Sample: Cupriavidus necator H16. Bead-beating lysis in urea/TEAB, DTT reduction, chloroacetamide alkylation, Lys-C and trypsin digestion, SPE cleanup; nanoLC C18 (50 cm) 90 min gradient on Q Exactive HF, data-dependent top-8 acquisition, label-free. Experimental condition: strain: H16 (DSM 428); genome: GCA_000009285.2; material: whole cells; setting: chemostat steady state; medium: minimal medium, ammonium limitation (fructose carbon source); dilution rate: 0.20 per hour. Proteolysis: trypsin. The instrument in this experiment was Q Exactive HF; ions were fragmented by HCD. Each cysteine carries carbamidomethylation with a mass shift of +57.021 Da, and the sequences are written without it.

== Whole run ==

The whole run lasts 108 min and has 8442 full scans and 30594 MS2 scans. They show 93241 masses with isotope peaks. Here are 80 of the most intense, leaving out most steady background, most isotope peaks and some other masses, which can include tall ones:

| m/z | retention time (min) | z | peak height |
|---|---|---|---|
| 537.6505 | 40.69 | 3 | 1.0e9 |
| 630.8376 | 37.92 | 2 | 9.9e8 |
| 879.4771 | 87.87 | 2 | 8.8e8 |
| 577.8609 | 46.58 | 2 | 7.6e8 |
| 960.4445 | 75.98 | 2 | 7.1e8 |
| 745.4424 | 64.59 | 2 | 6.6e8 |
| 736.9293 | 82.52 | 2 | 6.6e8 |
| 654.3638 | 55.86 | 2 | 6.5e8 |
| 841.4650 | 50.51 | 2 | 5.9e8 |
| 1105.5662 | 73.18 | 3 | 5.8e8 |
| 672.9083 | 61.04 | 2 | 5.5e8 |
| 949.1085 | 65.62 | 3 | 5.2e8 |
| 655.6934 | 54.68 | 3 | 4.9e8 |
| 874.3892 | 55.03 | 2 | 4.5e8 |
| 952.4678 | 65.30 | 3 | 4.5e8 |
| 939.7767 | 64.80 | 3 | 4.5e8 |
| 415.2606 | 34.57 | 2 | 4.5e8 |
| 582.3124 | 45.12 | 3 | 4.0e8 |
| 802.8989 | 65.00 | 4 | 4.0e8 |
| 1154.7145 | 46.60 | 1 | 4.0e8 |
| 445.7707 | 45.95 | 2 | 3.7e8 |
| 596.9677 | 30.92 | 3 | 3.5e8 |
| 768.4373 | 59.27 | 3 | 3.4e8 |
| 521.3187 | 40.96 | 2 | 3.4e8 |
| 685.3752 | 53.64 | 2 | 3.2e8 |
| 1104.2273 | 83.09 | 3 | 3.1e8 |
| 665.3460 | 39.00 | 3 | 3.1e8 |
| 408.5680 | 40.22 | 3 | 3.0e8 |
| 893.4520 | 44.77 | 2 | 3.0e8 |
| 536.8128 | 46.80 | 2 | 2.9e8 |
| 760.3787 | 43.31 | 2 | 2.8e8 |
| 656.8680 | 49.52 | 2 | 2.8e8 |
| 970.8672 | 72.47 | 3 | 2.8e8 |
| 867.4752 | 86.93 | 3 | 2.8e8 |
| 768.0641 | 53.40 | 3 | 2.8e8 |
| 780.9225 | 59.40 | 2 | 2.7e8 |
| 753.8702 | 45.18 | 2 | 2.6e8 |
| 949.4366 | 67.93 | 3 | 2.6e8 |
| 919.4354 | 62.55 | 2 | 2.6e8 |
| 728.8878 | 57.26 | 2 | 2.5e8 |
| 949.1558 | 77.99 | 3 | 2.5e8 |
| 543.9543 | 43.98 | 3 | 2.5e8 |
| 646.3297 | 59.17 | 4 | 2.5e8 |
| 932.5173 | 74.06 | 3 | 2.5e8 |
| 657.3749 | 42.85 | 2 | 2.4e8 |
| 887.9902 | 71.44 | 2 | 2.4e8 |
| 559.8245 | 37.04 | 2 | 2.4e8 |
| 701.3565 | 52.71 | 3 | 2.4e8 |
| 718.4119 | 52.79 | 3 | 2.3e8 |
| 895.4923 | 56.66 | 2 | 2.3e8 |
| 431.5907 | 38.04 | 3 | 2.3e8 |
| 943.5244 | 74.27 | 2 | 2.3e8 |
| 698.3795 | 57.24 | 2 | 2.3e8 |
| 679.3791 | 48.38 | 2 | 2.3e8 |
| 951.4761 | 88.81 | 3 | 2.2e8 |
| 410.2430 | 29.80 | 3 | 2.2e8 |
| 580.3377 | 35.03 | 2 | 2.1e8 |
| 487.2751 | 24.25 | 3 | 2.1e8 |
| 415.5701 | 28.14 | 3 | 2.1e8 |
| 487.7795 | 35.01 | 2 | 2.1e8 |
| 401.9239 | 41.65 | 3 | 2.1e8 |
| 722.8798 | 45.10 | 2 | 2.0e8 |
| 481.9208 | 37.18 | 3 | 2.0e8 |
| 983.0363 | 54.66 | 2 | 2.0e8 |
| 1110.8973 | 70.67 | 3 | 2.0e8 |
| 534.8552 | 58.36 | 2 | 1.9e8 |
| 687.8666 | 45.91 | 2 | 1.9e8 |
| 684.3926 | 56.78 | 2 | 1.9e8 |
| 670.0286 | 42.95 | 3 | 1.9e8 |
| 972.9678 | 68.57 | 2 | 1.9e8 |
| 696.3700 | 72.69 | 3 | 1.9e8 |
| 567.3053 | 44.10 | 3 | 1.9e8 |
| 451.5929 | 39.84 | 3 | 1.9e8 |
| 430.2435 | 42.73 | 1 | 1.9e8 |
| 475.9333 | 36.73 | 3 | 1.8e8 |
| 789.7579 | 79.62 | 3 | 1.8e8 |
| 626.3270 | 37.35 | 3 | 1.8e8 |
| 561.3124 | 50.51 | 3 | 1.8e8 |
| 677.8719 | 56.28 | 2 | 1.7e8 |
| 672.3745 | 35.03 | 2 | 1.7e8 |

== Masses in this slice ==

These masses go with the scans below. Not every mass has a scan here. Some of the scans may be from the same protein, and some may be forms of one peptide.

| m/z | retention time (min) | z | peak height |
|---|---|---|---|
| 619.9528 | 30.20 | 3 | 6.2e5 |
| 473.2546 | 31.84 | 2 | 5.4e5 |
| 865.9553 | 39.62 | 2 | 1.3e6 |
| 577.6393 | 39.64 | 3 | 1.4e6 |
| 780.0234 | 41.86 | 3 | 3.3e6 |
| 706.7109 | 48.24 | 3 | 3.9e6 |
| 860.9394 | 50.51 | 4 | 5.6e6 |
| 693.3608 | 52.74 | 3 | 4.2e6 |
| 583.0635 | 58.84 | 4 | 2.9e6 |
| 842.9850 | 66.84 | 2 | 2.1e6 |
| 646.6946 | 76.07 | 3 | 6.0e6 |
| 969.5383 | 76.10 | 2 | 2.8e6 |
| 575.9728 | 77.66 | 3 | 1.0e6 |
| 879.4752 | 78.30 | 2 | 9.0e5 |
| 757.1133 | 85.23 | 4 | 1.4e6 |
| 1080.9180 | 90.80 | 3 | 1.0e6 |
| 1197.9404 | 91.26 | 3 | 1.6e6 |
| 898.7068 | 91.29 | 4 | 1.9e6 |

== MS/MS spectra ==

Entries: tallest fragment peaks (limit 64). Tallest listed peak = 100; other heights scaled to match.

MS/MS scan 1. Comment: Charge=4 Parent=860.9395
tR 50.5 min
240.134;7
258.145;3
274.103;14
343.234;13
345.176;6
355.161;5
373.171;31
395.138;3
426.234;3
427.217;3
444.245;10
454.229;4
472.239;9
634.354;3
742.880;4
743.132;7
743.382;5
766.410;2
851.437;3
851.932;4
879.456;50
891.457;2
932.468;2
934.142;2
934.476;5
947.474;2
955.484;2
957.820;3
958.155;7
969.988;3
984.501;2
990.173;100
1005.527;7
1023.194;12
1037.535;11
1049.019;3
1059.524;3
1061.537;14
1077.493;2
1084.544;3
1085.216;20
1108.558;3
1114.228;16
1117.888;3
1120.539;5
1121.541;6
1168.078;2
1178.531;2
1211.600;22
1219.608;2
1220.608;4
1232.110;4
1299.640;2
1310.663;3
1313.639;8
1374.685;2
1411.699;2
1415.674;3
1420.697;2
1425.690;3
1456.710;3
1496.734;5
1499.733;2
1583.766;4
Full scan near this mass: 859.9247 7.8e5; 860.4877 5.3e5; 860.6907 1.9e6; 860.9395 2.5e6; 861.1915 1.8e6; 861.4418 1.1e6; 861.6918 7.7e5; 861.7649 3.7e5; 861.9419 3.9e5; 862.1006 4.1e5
Rank 1: VSADVPAQAVRVESSADPEALRDAIEEAGYPVK at M+1
Estimated confidence: 0.90
Not ruled out: none
From: Copper chaperone (copZ, Q0K5J5)
Ions assigned:
mz,ion
240.134,b3-H2O
258.145,b3
274.103,internal SAD
343.234,y3
345.176,a4
355.161,b4-H2O
373.171,b4
444.245,a5
454.229,b5-H2O
472.239,b5
634.354,y6
766.410,y14^2
879.456,y16^2
891.457,y25^3
934.142,y26^3
934.476,y26^3 13C
957.820,y27^3
958.155,y27^3 13C
990.173,y28^3
1005.527,y9
1023.194,y29^3
1059.524,y20^2
1061.537,y30^3
1085.216,y31^3
1114.228,y32^3

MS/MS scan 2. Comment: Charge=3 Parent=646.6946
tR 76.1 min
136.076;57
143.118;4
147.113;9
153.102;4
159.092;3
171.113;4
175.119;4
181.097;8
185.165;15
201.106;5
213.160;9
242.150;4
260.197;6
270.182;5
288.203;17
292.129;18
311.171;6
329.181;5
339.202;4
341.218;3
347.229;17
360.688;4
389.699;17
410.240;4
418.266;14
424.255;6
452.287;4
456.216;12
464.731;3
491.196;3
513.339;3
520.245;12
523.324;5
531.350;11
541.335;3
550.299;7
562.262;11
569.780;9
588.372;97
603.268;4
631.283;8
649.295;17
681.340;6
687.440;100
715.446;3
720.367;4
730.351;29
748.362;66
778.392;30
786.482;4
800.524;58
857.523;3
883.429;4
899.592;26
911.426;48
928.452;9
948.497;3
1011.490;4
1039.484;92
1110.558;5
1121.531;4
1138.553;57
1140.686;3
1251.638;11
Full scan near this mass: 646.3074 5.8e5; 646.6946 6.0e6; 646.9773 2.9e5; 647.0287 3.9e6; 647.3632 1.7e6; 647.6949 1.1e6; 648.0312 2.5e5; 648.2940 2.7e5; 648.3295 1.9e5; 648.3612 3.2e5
Rank 1: [-17.0265]-QALEHSVYQVLVGLASIK
Estimated confidence: 0.99
Not ruled out: none
From: ATPase involved in chromosome partitioning (parA2, Q0K5L8)
Ions assigned:
mz,ion
136.076,imm. Y
143.118,internal GL-CO
147.113,y1
171.113,internal GL
185.165,internal VL-CO
213.160,internal VL
242.150,internal GLA
260.197,y2
270.182,internal LVG
292.129,internal YQ
329.181,internal GLAS
341.218,internal QVL
347.229,y3
418.266,y4
456.216,b8^2
513.339,y5-H2O
520.245,b9^2
531.350,y5
562.262,b5
569.780,b10^2
588.372,y6
631.283,b6-H2O
649.295,b6
687.440,y7
720.367,a7
730.351,b7-H2O
748.362,b7
800.524,y8
883.429,a8
899.592,y9
911.426,b8
1011.490,a9
1039.484,b9
1110.558,a10
1121.531,b10-NH3
1138.553,b10
1251.638,b11

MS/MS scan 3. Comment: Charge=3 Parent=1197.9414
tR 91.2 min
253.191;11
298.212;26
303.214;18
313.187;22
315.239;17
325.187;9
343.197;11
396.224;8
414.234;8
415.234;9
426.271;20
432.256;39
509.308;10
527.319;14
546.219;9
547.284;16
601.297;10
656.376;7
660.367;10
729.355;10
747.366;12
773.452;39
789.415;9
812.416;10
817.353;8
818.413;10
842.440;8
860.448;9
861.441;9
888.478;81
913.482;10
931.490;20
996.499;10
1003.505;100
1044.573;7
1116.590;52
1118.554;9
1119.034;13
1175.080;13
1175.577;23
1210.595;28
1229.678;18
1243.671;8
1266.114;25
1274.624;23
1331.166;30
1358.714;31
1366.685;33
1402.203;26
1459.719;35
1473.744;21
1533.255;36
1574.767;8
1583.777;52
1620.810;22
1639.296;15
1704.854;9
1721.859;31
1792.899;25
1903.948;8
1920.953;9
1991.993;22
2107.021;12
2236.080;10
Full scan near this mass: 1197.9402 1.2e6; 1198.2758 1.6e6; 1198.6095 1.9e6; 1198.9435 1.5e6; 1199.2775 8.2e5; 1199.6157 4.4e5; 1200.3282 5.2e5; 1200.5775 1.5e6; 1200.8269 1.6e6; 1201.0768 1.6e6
Rank 1: LALQTFDAALQALEDAQATFDEILN[+0.9840]DLLDEKR
Estimated confidence: 0.99
Not ruled out: none
From: Uncharacterized protein (H16_B1963, Q0JZS9)
Ions assigned:
mz,ion
298.212,b3
303.214,y2
313.187,internal ALQ
325.187,internal LQT-H2O
343.197,internal LQT
414.234,internal ALQT
415.234,y3-NH3
426.271,b4
432.256,y3
509.308,b5-H2O
527.319,b5
547.284,y4
656.376,b6-H2O
660.367,y5
773.452,y6
789.415,b7
842.440,b8-H2O
860.448,b8
861.441,y14^2
888.478,y7
913.482,b9-H2O
931.490,b9
996.499,y17^2
1003.505,y8
1044.573,b10
1116.590,y9
1175.080,y20^2
1175.577,y20^2 13C
1210.595,y21^2
1229.678,y10
1243.671,b12
1266.114,y22-NH3^2
1274.624,y22^2
1331.166,y23^2
1358.714,y11
1366.685,y24^2
1402.203,y25^2
1459.719,y26^2
1473.744,y12
1533.255,y27^2
1574.767,y28-H2O^2
1583.777,y28^2
1620.810,y13
1639.296,y29-NH3^2
1721.859,y14
1792.899,y15
1920.953,y16
1991.993,y17
2107.021,y18
2236.080,y19

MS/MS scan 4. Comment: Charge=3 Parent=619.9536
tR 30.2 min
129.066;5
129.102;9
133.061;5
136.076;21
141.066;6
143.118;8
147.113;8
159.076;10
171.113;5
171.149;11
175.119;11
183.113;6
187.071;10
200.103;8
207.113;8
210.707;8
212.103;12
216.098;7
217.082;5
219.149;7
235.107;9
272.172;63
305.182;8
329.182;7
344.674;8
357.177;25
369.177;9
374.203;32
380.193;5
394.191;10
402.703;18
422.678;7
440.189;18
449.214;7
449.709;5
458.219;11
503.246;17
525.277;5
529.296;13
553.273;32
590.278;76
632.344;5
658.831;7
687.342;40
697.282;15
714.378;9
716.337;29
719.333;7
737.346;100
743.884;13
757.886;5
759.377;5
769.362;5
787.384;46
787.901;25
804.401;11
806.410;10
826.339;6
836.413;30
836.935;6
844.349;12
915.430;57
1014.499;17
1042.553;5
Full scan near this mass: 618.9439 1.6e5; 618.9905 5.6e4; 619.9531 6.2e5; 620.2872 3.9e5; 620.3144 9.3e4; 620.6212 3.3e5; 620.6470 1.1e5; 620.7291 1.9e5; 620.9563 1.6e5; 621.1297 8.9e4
Rank 1: unknown

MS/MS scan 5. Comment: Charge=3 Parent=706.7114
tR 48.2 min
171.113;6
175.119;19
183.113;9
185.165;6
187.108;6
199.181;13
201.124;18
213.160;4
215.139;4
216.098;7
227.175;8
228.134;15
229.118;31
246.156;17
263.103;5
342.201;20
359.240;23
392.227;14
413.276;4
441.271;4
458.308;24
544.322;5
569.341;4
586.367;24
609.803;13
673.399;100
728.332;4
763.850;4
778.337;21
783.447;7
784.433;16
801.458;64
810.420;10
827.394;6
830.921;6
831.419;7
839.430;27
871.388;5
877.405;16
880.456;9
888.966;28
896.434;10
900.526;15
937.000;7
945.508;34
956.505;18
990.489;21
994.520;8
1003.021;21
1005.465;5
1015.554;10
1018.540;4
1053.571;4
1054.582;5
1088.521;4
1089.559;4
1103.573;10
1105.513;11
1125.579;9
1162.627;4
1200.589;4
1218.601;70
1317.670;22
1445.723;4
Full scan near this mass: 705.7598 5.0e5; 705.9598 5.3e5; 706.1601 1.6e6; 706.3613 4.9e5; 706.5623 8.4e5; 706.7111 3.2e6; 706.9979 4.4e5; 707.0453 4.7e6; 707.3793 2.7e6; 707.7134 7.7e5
Rank 1: LDLVTREEFDVQSQVLAR
Estimated confidence: 0.99
Not ruled out: none
From: Ubiquinone biosynthesis accessory factor UbiK (ubiK, Q0KEV2)
Ions assigned:
mz,ion
175.119,y1
185.165,internal LV-CO
201.124,a2
213.160,internal LV
216.098,internal QS
228.134,internal VQ
229.118,b2
246.156,y2
263.103,internal FD
342.201,b3
359.240,y3
392.227,y7-H2O^2
413.276,a4
441.271,b4
458.308,y4
569.341,y5-NH3
586.367,y5
609.803,b10^2
673.399,y6
783.447,y7-H2O
784.433,y7-NH3
801.458,y7
830.921,b14^2
831.419,b14^2 13C
839.430,y14^2
888.966,y15^2
900.526,y8
945.508,y16^2
956.505,b8
1003.021,y17^2
1015.554,y9
1103.573,b9
1162.627,y10
1200.589,b10-H2O
1218.601,b10
1317.670,b11
1445.723,b12

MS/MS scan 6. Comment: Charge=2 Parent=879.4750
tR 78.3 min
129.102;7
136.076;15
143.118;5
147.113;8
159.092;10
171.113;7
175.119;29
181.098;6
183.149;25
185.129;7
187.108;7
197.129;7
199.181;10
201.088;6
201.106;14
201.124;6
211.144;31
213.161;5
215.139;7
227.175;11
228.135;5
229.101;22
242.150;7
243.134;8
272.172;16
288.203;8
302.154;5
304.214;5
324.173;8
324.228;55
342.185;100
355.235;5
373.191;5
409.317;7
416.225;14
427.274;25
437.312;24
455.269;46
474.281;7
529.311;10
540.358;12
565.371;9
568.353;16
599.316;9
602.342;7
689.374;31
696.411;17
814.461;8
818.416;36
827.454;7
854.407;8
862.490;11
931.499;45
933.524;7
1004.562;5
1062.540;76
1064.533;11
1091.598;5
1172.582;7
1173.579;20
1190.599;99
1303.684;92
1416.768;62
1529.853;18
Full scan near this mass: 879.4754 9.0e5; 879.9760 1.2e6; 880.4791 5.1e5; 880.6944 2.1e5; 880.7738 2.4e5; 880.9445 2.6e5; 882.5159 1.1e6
Rank 1: MPILLQMIESQWLR
Estimated confidence: 0.99
Not ruled out: none
From: GntR family transcriptional regulator (H16_A0034, Q0KFN5)
Ions assigned:
mz,ion
159.092,imm. W
175.119,y1
183.149,internal PI-CO
199.181,internal IL-CO
201.106,a2
211.144,internal PI
215.139,internal IE-CO
227.175,internal IL
229.101,b2
242.150,internal LQ
243.134,internal IE
288.203,y2
324.173,b3-H2O
324.228,internal PIL
342.185,b3
355.235,internal LLQ
373.191,internal LQM
427.274,a4
437.312,internal PILL
455.269,b4
474.281,y3
540.358,a5
565.371,internal PILLQ
568.353,b5
602.342,y4
689.374,y5
696.411,b6
818.416,y6
827.454,b7
931.499,y7
1062.540,y8
1172.582,y9-H2O
1173.579,y9-NH3
1190.599,y9
1303.684,y10
1416.768,y11
1529.853,y12

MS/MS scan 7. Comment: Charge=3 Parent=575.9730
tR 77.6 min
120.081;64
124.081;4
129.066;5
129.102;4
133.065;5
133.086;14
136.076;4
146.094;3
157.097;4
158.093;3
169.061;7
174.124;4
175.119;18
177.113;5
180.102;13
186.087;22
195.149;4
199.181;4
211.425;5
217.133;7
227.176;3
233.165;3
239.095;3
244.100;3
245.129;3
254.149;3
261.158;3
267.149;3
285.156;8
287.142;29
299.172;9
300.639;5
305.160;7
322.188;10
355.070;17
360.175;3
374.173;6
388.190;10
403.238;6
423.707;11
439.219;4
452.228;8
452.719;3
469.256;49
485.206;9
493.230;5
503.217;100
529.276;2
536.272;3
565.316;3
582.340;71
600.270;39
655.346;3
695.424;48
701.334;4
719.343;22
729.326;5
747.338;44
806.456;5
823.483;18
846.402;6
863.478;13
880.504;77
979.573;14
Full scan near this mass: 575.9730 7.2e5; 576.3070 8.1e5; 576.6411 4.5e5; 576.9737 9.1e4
Rank 1: unassigned

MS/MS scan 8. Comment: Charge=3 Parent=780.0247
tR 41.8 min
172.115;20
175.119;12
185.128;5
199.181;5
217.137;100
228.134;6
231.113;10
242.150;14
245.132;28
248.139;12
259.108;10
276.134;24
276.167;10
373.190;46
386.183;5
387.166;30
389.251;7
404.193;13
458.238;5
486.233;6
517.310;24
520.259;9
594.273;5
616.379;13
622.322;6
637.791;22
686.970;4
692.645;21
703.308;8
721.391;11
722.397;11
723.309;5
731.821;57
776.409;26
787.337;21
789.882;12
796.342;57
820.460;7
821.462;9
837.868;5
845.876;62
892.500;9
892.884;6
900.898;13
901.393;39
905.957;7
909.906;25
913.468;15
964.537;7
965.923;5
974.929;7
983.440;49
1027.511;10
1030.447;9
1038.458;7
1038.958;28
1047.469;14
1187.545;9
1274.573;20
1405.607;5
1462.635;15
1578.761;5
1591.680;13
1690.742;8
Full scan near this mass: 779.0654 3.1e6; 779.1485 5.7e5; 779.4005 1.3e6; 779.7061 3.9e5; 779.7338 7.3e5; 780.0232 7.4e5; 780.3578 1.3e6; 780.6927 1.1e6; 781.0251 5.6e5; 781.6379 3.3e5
Rank 1: MIQFQVEGMSCNHCVGAITR
Estimated confidence: 0.99
Not ruled out: none
From: Copper chaperone (copZ, Q0K5J5)
Ions assigned:
mz,ion
175.119,y1
185.128,internal AI
217.137,a2
228.134,internal QV
242.150,internal IQ
245.132,b2
248.139,internal QF-CO
276.134,internal QF
276.167,y2
373.190,b3
389.251,y3
404.193,internal QFQ
517.310,y5
520.259,b4
594.273,y10^2
616.379,y6
637.791,y11^2
703.308,y12^2
723.309,y13-NH3^2
731.821,y13^2
776.409,y7
787.337,y14-H2O^2
796.342,y14^2
845.876,y15^2
900.898,y16-H2O^2
901.393,y16-NH3^2
909.906,y16^2
913.468,y8
974.929,y17-NH3^2
983.440,y17^2
1027.511,y9
1038.458,y18-H2O^2
1038.958,y18-NH3^2
1047.469,y18^2
1187.545,y10
1274.573,y11
1405.607,y12
1462.635,y13
1591.680,y14
1690.742,y15

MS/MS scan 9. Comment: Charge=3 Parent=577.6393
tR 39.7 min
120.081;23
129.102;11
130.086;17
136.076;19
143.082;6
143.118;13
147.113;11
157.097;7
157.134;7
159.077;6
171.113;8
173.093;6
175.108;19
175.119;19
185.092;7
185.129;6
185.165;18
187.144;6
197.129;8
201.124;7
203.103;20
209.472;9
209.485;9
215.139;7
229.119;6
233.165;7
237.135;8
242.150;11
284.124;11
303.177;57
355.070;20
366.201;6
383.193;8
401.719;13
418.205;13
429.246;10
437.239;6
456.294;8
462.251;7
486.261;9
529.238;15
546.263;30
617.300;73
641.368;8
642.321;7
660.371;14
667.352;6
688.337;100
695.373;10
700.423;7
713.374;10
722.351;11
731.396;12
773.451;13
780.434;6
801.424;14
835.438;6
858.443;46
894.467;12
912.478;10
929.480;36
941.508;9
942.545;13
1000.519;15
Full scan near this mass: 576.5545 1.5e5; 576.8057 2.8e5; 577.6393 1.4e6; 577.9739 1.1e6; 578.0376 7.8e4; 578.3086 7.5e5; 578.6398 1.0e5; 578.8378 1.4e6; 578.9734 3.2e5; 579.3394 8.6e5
Rank 1: TTTTVNLAAGLAAQDQR
Estimated confidence: 0.99
Not ruled out: none
From: ATPase involved in chromosome partitioning (parA2, Q0K5L8)
Ions assigned:
mz,ion
143.082,internal AA
143.118,internal GL-CO
157.134,internal LA-CO
171.113,internal GL
175.108,a2
175.119,y1
185.092,b2-H2O
185.129,internal LA
201.124,internal TV
203.103,b2
242.150,internal AGL
303.177,y2
418.205,y3
486.261,b5-H2O
529.238,y4-NH3
546.263,y4
617.300,y5
688.337,y6
731.396,b7
801.424,y7
858.443,y8
912.478,b10-H2O
929.480,y9
1000.519,y10

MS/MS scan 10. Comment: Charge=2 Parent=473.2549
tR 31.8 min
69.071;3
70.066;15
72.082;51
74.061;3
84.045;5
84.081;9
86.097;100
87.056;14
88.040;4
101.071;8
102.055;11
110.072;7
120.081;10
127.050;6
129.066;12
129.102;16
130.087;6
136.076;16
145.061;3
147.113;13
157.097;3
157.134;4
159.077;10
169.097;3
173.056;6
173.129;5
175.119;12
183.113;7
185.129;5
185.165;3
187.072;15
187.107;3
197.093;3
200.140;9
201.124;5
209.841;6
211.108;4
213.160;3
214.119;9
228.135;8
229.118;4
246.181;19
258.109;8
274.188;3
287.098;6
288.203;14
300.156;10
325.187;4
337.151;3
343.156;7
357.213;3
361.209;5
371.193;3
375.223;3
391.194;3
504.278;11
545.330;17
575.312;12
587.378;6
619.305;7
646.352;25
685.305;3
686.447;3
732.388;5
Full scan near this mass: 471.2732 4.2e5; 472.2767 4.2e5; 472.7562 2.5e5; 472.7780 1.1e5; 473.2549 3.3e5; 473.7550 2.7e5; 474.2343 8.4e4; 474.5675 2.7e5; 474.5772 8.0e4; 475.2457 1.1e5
Rank 1: DAIAAISER
Estimated confidence: 0.85
Not ruled out: none
From: Thiamine-monophosphate kinase (thiL, Q0K6Z2)
Ions assigned:
mz,ion
84.045,imm. E-H2O
86.097,imm. L/I
88.040,a1
102.055,imm. E
159.077,a2
175.119,y1
187.072,b2
300.156,b3
371.193,b4
391.194,y3
504.278,y4
575.312,y5
646.352,y6
Probably mixed in: AGEVLVEVK (2+, m/z 472.28): b2 129.066, y1 147.113, y2 246.181, b3 258.109, y3 375.223, y5 587.378, y6 686.447

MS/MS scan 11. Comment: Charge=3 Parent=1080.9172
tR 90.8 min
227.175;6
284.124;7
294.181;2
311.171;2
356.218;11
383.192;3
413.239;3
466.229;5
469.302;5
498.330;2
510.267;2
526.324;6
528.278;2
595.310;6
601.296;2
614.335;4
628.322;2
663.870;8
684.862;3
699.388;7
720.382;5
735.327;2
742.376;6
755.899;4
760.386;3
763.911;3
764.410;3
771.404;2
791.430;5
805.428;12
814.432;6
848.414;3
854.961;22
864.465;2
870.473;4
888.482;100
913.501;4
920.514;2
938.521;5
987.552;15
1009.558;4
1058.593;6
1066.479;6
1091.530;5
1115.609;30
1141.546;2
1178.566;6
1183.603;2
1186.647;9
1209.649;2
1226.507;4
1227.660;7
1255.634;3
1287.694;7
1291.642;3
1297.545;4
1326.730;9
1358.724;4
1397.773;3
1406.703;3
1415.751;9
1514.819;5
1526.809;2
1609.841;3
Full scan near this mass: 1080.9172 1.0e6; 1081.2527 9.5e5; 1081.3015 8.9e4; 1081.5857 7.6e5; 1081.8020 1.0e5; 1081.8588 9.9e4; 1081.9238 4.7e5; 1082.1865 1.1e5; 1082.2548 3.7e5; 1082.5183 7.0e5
Rank 1: ILELGPDTVAAFVAETVVGATAGAVPPVGDYLK
Estimated confidence: 0.99
Not ruled out: none
From: Adenosylmethionine-8-amino-7-oxononanoate aminotransferase (H16_B2123, Q0JZB9)
Ions assigned:
mz,ion
227.175,b2
294.181,internal VPP
356.218,b3
383.192,internal LGPD
413.239,internal LELG
466.229,internal PPVGD
469.302,b4
498.330,a5
526.324,b5
595.310,y5
791.430,y7
870.473,y8-H2O
888.482,y8
920.514,b9-H2O
938.521,b9
987.552,y9
1009.558,b10
1058.593,y10
1115.609,y11
1186.647,y12
1209.649,b12-H2O
1227.660,b12
1287.694,y13
1326.730,b13
1358.724,y14
1397.773,b14
1415.751,y15
1514.819,y16
1526.809,b15
1609.841,b16-H2O

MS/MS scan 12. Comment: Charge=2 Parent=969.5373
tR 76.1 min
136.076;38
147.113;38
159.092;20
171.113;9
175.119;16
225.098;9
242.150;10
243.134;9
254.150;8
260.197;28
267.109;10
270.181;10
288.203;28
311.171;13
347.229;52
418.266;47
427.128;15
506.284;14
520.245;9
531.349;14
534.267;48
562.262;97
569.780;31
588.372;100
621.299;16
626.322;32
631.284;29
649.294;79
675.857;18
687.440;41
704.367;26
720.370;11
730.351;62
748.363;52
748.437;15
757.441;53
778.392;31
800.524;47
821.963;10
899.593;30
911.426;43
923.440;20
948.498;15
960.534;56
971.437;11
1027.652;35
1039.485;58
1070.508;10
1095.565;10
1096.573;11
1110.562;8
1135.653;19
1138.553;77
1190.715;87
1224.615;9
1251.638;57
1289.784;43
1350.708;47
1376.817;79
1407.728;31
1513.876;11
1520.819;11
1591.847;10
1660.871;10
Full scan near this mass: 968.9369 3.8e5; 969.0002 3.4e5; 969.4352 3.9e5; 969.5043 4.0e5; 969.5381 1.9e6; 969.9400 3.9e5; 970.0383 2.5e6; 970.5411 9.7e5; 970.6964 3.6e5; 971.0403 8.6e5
The same neutral mass as scan 2, in a different charge state and at about the same time. Shared peaks include scan 2's y2, y3, y4, y5, y6, y7, y8 and y9.
Rank 1: [-17.0265]-QALEHSVYQVLVGLASIK
Estimated confidence: 0.99
Not ruled out: none
From: ATPase involved in chromosome partitioning (parA2, Q0K5L8)
Ions assigned:
mz,ion
136.076,imm. Y
147.113,y1
171.113,internal GL
225.098,internal HS
242.150,internal GLA
243.134,internal LE
260.197,y2
267.109,internal EH
270.181,internal LVG
347.229,y3
418.266,y4
520.245,b9^2
531.349,y5
534.267,a5
562.262,b5
569.780,b10^2
588.372,y6
621.299,a6
626.322,b11^2
631.284,b6-H2O
649.294,b6
675.857,b12^2
687.440,y7
704.367,b13^2
720.370,a7
730.351,b7-H2O
748.363,b7
748.437,y14-H2O^2
757.441,y14^2
800.524,y8
821.963,y15^2
899.593,y9
911.426,b8
960.534,parent-H2O^2
1027.652,y10
1039.485,b9
1110.562,a10
1138.553,b10
1190.715,y11
1251.638,b11
1289.784,y12
1350.708,b12
1376.817,y13
1407.728,b13
1513.876,y14
1520.819,b14
1591.847,b15
1660.871,b16-H2O

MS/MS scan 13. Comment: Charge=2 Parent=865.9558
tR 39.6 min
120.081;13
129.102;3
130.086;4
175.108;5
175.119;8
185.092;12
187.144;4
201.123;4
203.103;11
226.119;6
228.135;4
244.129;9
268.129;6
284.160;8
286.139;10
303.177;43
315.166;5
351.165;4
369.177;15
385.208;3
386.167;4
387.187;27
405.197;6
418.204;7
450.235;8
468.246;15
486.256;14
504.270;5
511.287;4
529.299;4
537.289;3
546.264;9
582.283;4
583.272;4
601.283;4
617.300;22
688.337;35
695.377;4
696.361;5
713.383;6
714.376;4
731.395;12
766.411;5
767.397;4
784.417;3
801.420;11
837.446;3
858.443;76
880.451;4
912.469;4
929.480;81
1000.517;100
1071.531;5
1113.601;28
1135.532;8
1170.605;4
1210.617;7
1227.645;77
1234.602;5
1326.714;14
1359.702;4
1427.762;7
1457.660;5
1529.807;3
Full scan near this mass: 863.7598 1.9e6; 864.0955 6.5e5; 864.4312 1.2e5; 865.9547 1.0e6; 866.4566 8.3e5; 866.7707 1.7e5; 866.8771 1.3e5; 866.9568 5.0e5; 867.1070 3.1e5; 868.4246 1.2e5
The same neutral mass as scan 9, in a different charge state and at about the same time. Shared peaks include scan 9's y3, y4, y5, y6, y7, y8, y9 and y10.
Rank 1: TTTTVNLAAGLAAQDQR
Estimated confidence: 0.99
Not ruled out: none
From: ATPase involved in chromosome partitioning (parA2, Q0K5L8)
Ions assigned:
mz,ion
175.108,a2
175.119,y1
185.092,b2-H2O
201.123,internal TV
203.103,b2
228.135,internal NL
286.139,b3-H2O
303.177,y2
315.166,internal TVN
386.167,internal AAQD
387.187,b4-H2O
405.197,b4
418.204,y3
486.256,b5-H2O
504.270,b5
546.264,y4
601.283,b6-NH3
617.300,y5
688.337,y6
713.383,b7-H2O
731.395,b7
784.417,b8-H2O
801.420,y7
858.443,y8
929.480,y9
1000.517,y10
1113.601,y11
1210.617,y12-NH3
1227.645,y12
1326.714,y13
1427.762,y14

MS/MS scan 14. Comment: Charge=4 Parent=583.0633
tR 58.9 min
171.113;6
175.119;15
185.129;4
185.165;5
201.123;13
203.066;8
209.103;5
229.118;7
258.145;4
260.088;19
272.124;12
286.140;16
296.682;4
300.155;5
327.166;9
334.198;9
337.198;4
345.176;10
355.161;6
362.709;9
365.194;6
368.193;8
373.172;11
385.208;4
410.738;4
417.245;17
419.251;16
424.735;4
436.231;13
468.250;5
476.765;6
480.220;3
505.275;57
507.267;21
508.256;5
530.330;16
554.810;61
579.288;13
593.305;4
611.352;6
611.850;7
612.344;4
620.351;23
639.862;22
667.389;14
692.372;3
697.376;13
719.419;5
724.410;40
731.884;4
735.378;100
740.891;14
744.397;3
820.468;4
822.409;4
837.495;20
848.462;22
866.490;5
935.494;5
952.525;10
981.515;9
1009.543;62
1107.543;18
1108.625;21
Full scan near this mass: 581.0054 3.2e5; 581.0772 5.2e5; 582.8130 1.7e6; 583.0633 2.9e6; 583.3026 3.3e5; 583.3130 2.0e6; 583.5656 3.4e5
Rank 1: GVAHAALDISDGLVGDLGHILER at M+1
Estimated confidence: 0.99
Not ruled out: none
From: Thiamine-monophosphate kinase (thiL, Q0K6Z2)
Ions assigned:
mz,ion
171.113,internal VA
175.119,y1
185.129,internal AL
201.123,internal IS
203.066,internal SD
209.103,internal AH
229.118,internal LD
260.088,internal SDG
272.124,internal VGD
286.140,internal DGL
300.155,internal ALD
334.198,y5^2
337.198,a4
362.709,y6^2
365.194,b4
368.193,b8^2
373.172,internal ISDG
385.208,internal DGLV
410.738,y7-NH3^2
417.245,y3
419.251,y7^2
424.735,b9^2
436.231,b5
468.250,b10^2
476.765,y8^2
505.275,y9^2
507.267,b6
530.330,y4
554.810,y10^2
611.352,y11^2
611.850,y11^2 13C
620.351,b7
639.862,y12^2
667.389,y5
697.376,y13^2
724.410,y6
731.884,y14-H2O^2
735.378,b8
740.891,y14^2
820.468,y7-NH3
837.495,y7
848.462,b9
935.494,b10
952.525,y8
1009.543,y9
1107.543,b12

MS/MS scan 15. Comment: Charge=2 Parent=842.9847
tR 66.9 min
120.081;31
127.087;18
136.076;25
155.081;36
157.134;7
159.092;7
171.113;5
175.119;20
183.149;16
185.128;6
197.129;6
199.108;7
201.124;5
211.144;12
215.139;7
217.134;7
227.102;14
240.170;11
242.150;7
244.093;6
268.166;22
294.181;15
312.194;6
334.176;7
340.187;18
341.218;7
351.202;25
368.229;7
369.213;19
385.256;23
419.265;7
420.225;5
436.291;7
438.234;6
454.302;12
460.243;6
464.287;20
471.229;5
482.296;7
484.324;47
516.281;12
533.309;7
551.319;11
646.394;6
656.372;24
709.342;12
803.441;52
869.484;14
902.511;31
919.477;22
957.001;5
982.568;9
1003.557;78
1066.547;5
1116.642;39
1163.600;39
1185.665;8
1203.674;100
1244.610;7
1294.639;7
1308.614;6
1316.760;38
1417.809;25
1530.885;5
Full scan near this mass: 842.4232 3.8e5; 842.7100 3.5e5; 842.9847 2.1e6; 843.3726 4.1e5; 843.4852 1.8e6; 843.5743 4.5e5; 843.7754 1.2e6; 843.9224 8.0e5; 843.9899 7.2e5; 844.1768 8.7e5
Rank 1: GPLTLSLTVFGDVPLR
Estimated confidence: 0.99
Not ruled out: none
From: Thiamine-monophosphate kinase (thiL, Q0K6Z2)
Ions assigned:
mz,ion
120.081,imm. F
127.087,a2
155.081,b2
175.119,y1
183.149,internal PL-CO
197.129,internal VP
201.124,internal LS
211.144,internal PL
215.139,internal LT
240.170,a3
268.166,b3
294.181,internal PLT-H2O
312.194,internal PLT
341.218,a4
351.202,b4-H2O
368.229,y3-NH3
369.213,b4
385.256,y3
454.302,a5
464.287,b5-H2O
482.296,b5
484.324,y4
551.319,b6-H2O
656.372,y6
803.441,y7
902.511,y8
1003.557,y9
1116.642,y10
1185.665,y11-H2O
1203.674,y11
1316.760,y12
1417.809,y13
1530.885,y14

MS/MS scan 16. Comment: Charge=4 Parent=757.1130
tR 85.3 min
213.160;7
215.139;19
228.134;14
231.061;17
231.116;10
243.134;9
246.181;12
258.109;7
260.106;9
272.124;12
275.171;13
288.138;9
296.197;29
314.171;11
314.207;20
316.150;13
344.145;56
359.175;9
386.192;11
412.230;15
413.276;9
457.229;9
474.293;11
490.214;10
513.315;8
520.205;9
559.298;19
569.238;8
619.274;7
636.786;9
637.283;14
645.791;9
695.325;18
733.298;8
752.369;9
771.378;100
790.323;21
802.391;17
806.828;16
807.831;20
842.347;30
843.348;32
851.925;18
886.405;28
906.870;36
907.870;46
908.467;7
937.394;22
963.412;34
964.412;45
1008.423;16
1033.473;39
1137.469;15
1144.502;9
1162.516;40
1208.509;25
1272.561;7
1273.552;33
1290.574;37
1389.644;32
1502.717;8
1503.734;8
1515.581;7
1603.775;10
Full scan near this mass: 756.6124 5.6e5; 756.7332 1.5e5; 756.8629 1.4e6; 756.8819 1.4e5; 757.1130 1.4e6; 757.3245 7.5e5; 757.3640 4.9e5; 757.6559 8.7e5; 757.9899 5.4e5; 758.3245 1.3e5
Rank 1: none found

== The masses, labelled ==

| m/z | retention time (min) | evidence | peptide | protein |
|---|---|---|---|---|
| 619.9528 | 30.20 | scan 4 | no label | - |
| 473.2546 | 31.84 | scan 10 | DAIAAISER | thiL |
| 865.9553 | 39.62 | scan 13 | TTTTVNLAAGLAAQDQR | parA2 |
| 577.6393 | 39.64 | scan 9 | TTTTVNLAAGLAAQDQR | parA2 |
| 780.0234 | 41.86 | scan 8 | MIQFQVEGMSCNHCVGAITR | copZ |
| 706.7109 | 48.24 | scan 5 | LDLVTREEFDVQSQVLAR | ubiK |
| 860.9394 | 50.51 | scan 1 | VSADVPAQAVRVESSADPEALRDAIEEAGYPVK at M+1 | copZ |
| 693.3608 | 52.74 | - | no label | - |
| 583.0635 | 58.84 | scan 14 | GVAHAALDISDGLVGDLGHILER at M+1 | thiL |
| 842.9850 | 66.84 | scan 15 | GPLTLSLTVFGDVPLR | thiL |
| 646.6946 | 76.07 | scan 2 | [-17.0265]-QALEHSVYQVLVGLASIK | parA2 |
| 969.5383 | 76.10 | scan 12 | [-17.0265]-QALEHSVYQVLVGLASIK | parA2 |
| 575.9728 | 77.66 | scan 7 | no label | - |
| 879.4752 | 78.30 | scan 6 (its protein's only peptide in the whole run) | MPILLQMIESQWLR | GntR family transcriptional regulator (Q0KFN5) (rests on one peptide) |
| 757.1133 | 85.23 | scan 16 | no label | - |
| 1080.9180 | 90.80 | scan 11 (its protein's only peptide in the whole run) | ILELGPDTVAAFVAETVVGATAGAVPPVGDYLK | Adenosylmethionine-8-amino-7-oxononanoate aminotransferase (Q0JZB9) (rests on one peptide) |
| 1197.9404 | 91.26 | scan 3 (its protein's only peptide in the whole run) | LALQTFDAALQALEDAQATFDEILN[+0.9840]DLLDEKR | Uncharacterized protein (Q0JZS9) (rests on one peptide) |
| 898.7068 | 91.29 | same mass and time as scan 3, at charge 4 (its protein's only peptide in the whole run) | LALQTFDAALQALEDAQATFDEILN[+0.9840]DLLDEKR | Uncharacterized protein (Q0JZS9) (rests on one peptide) |

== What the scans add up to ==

- Scans 1 and 8: 2 peptides of Copper chaperone (copZ, Q0K5J5). These scans cover residues 1-20 and 31-63 of its 66 residues.
- Scans 2, 9, 12 and 13: 2 peptides of ATPase involved in chromosome partitioning (parA2, Q0K5L8). These scans cover residues 17-33 and 54-71 of its 257 residues.
- Scans 10, 14 and 15: 3 peptides of Thiamine-monophosphate kinase (thiL, Q0K6Z2). These scans cover residues 184-199, 262-284 and 333-341 of its 381 residues.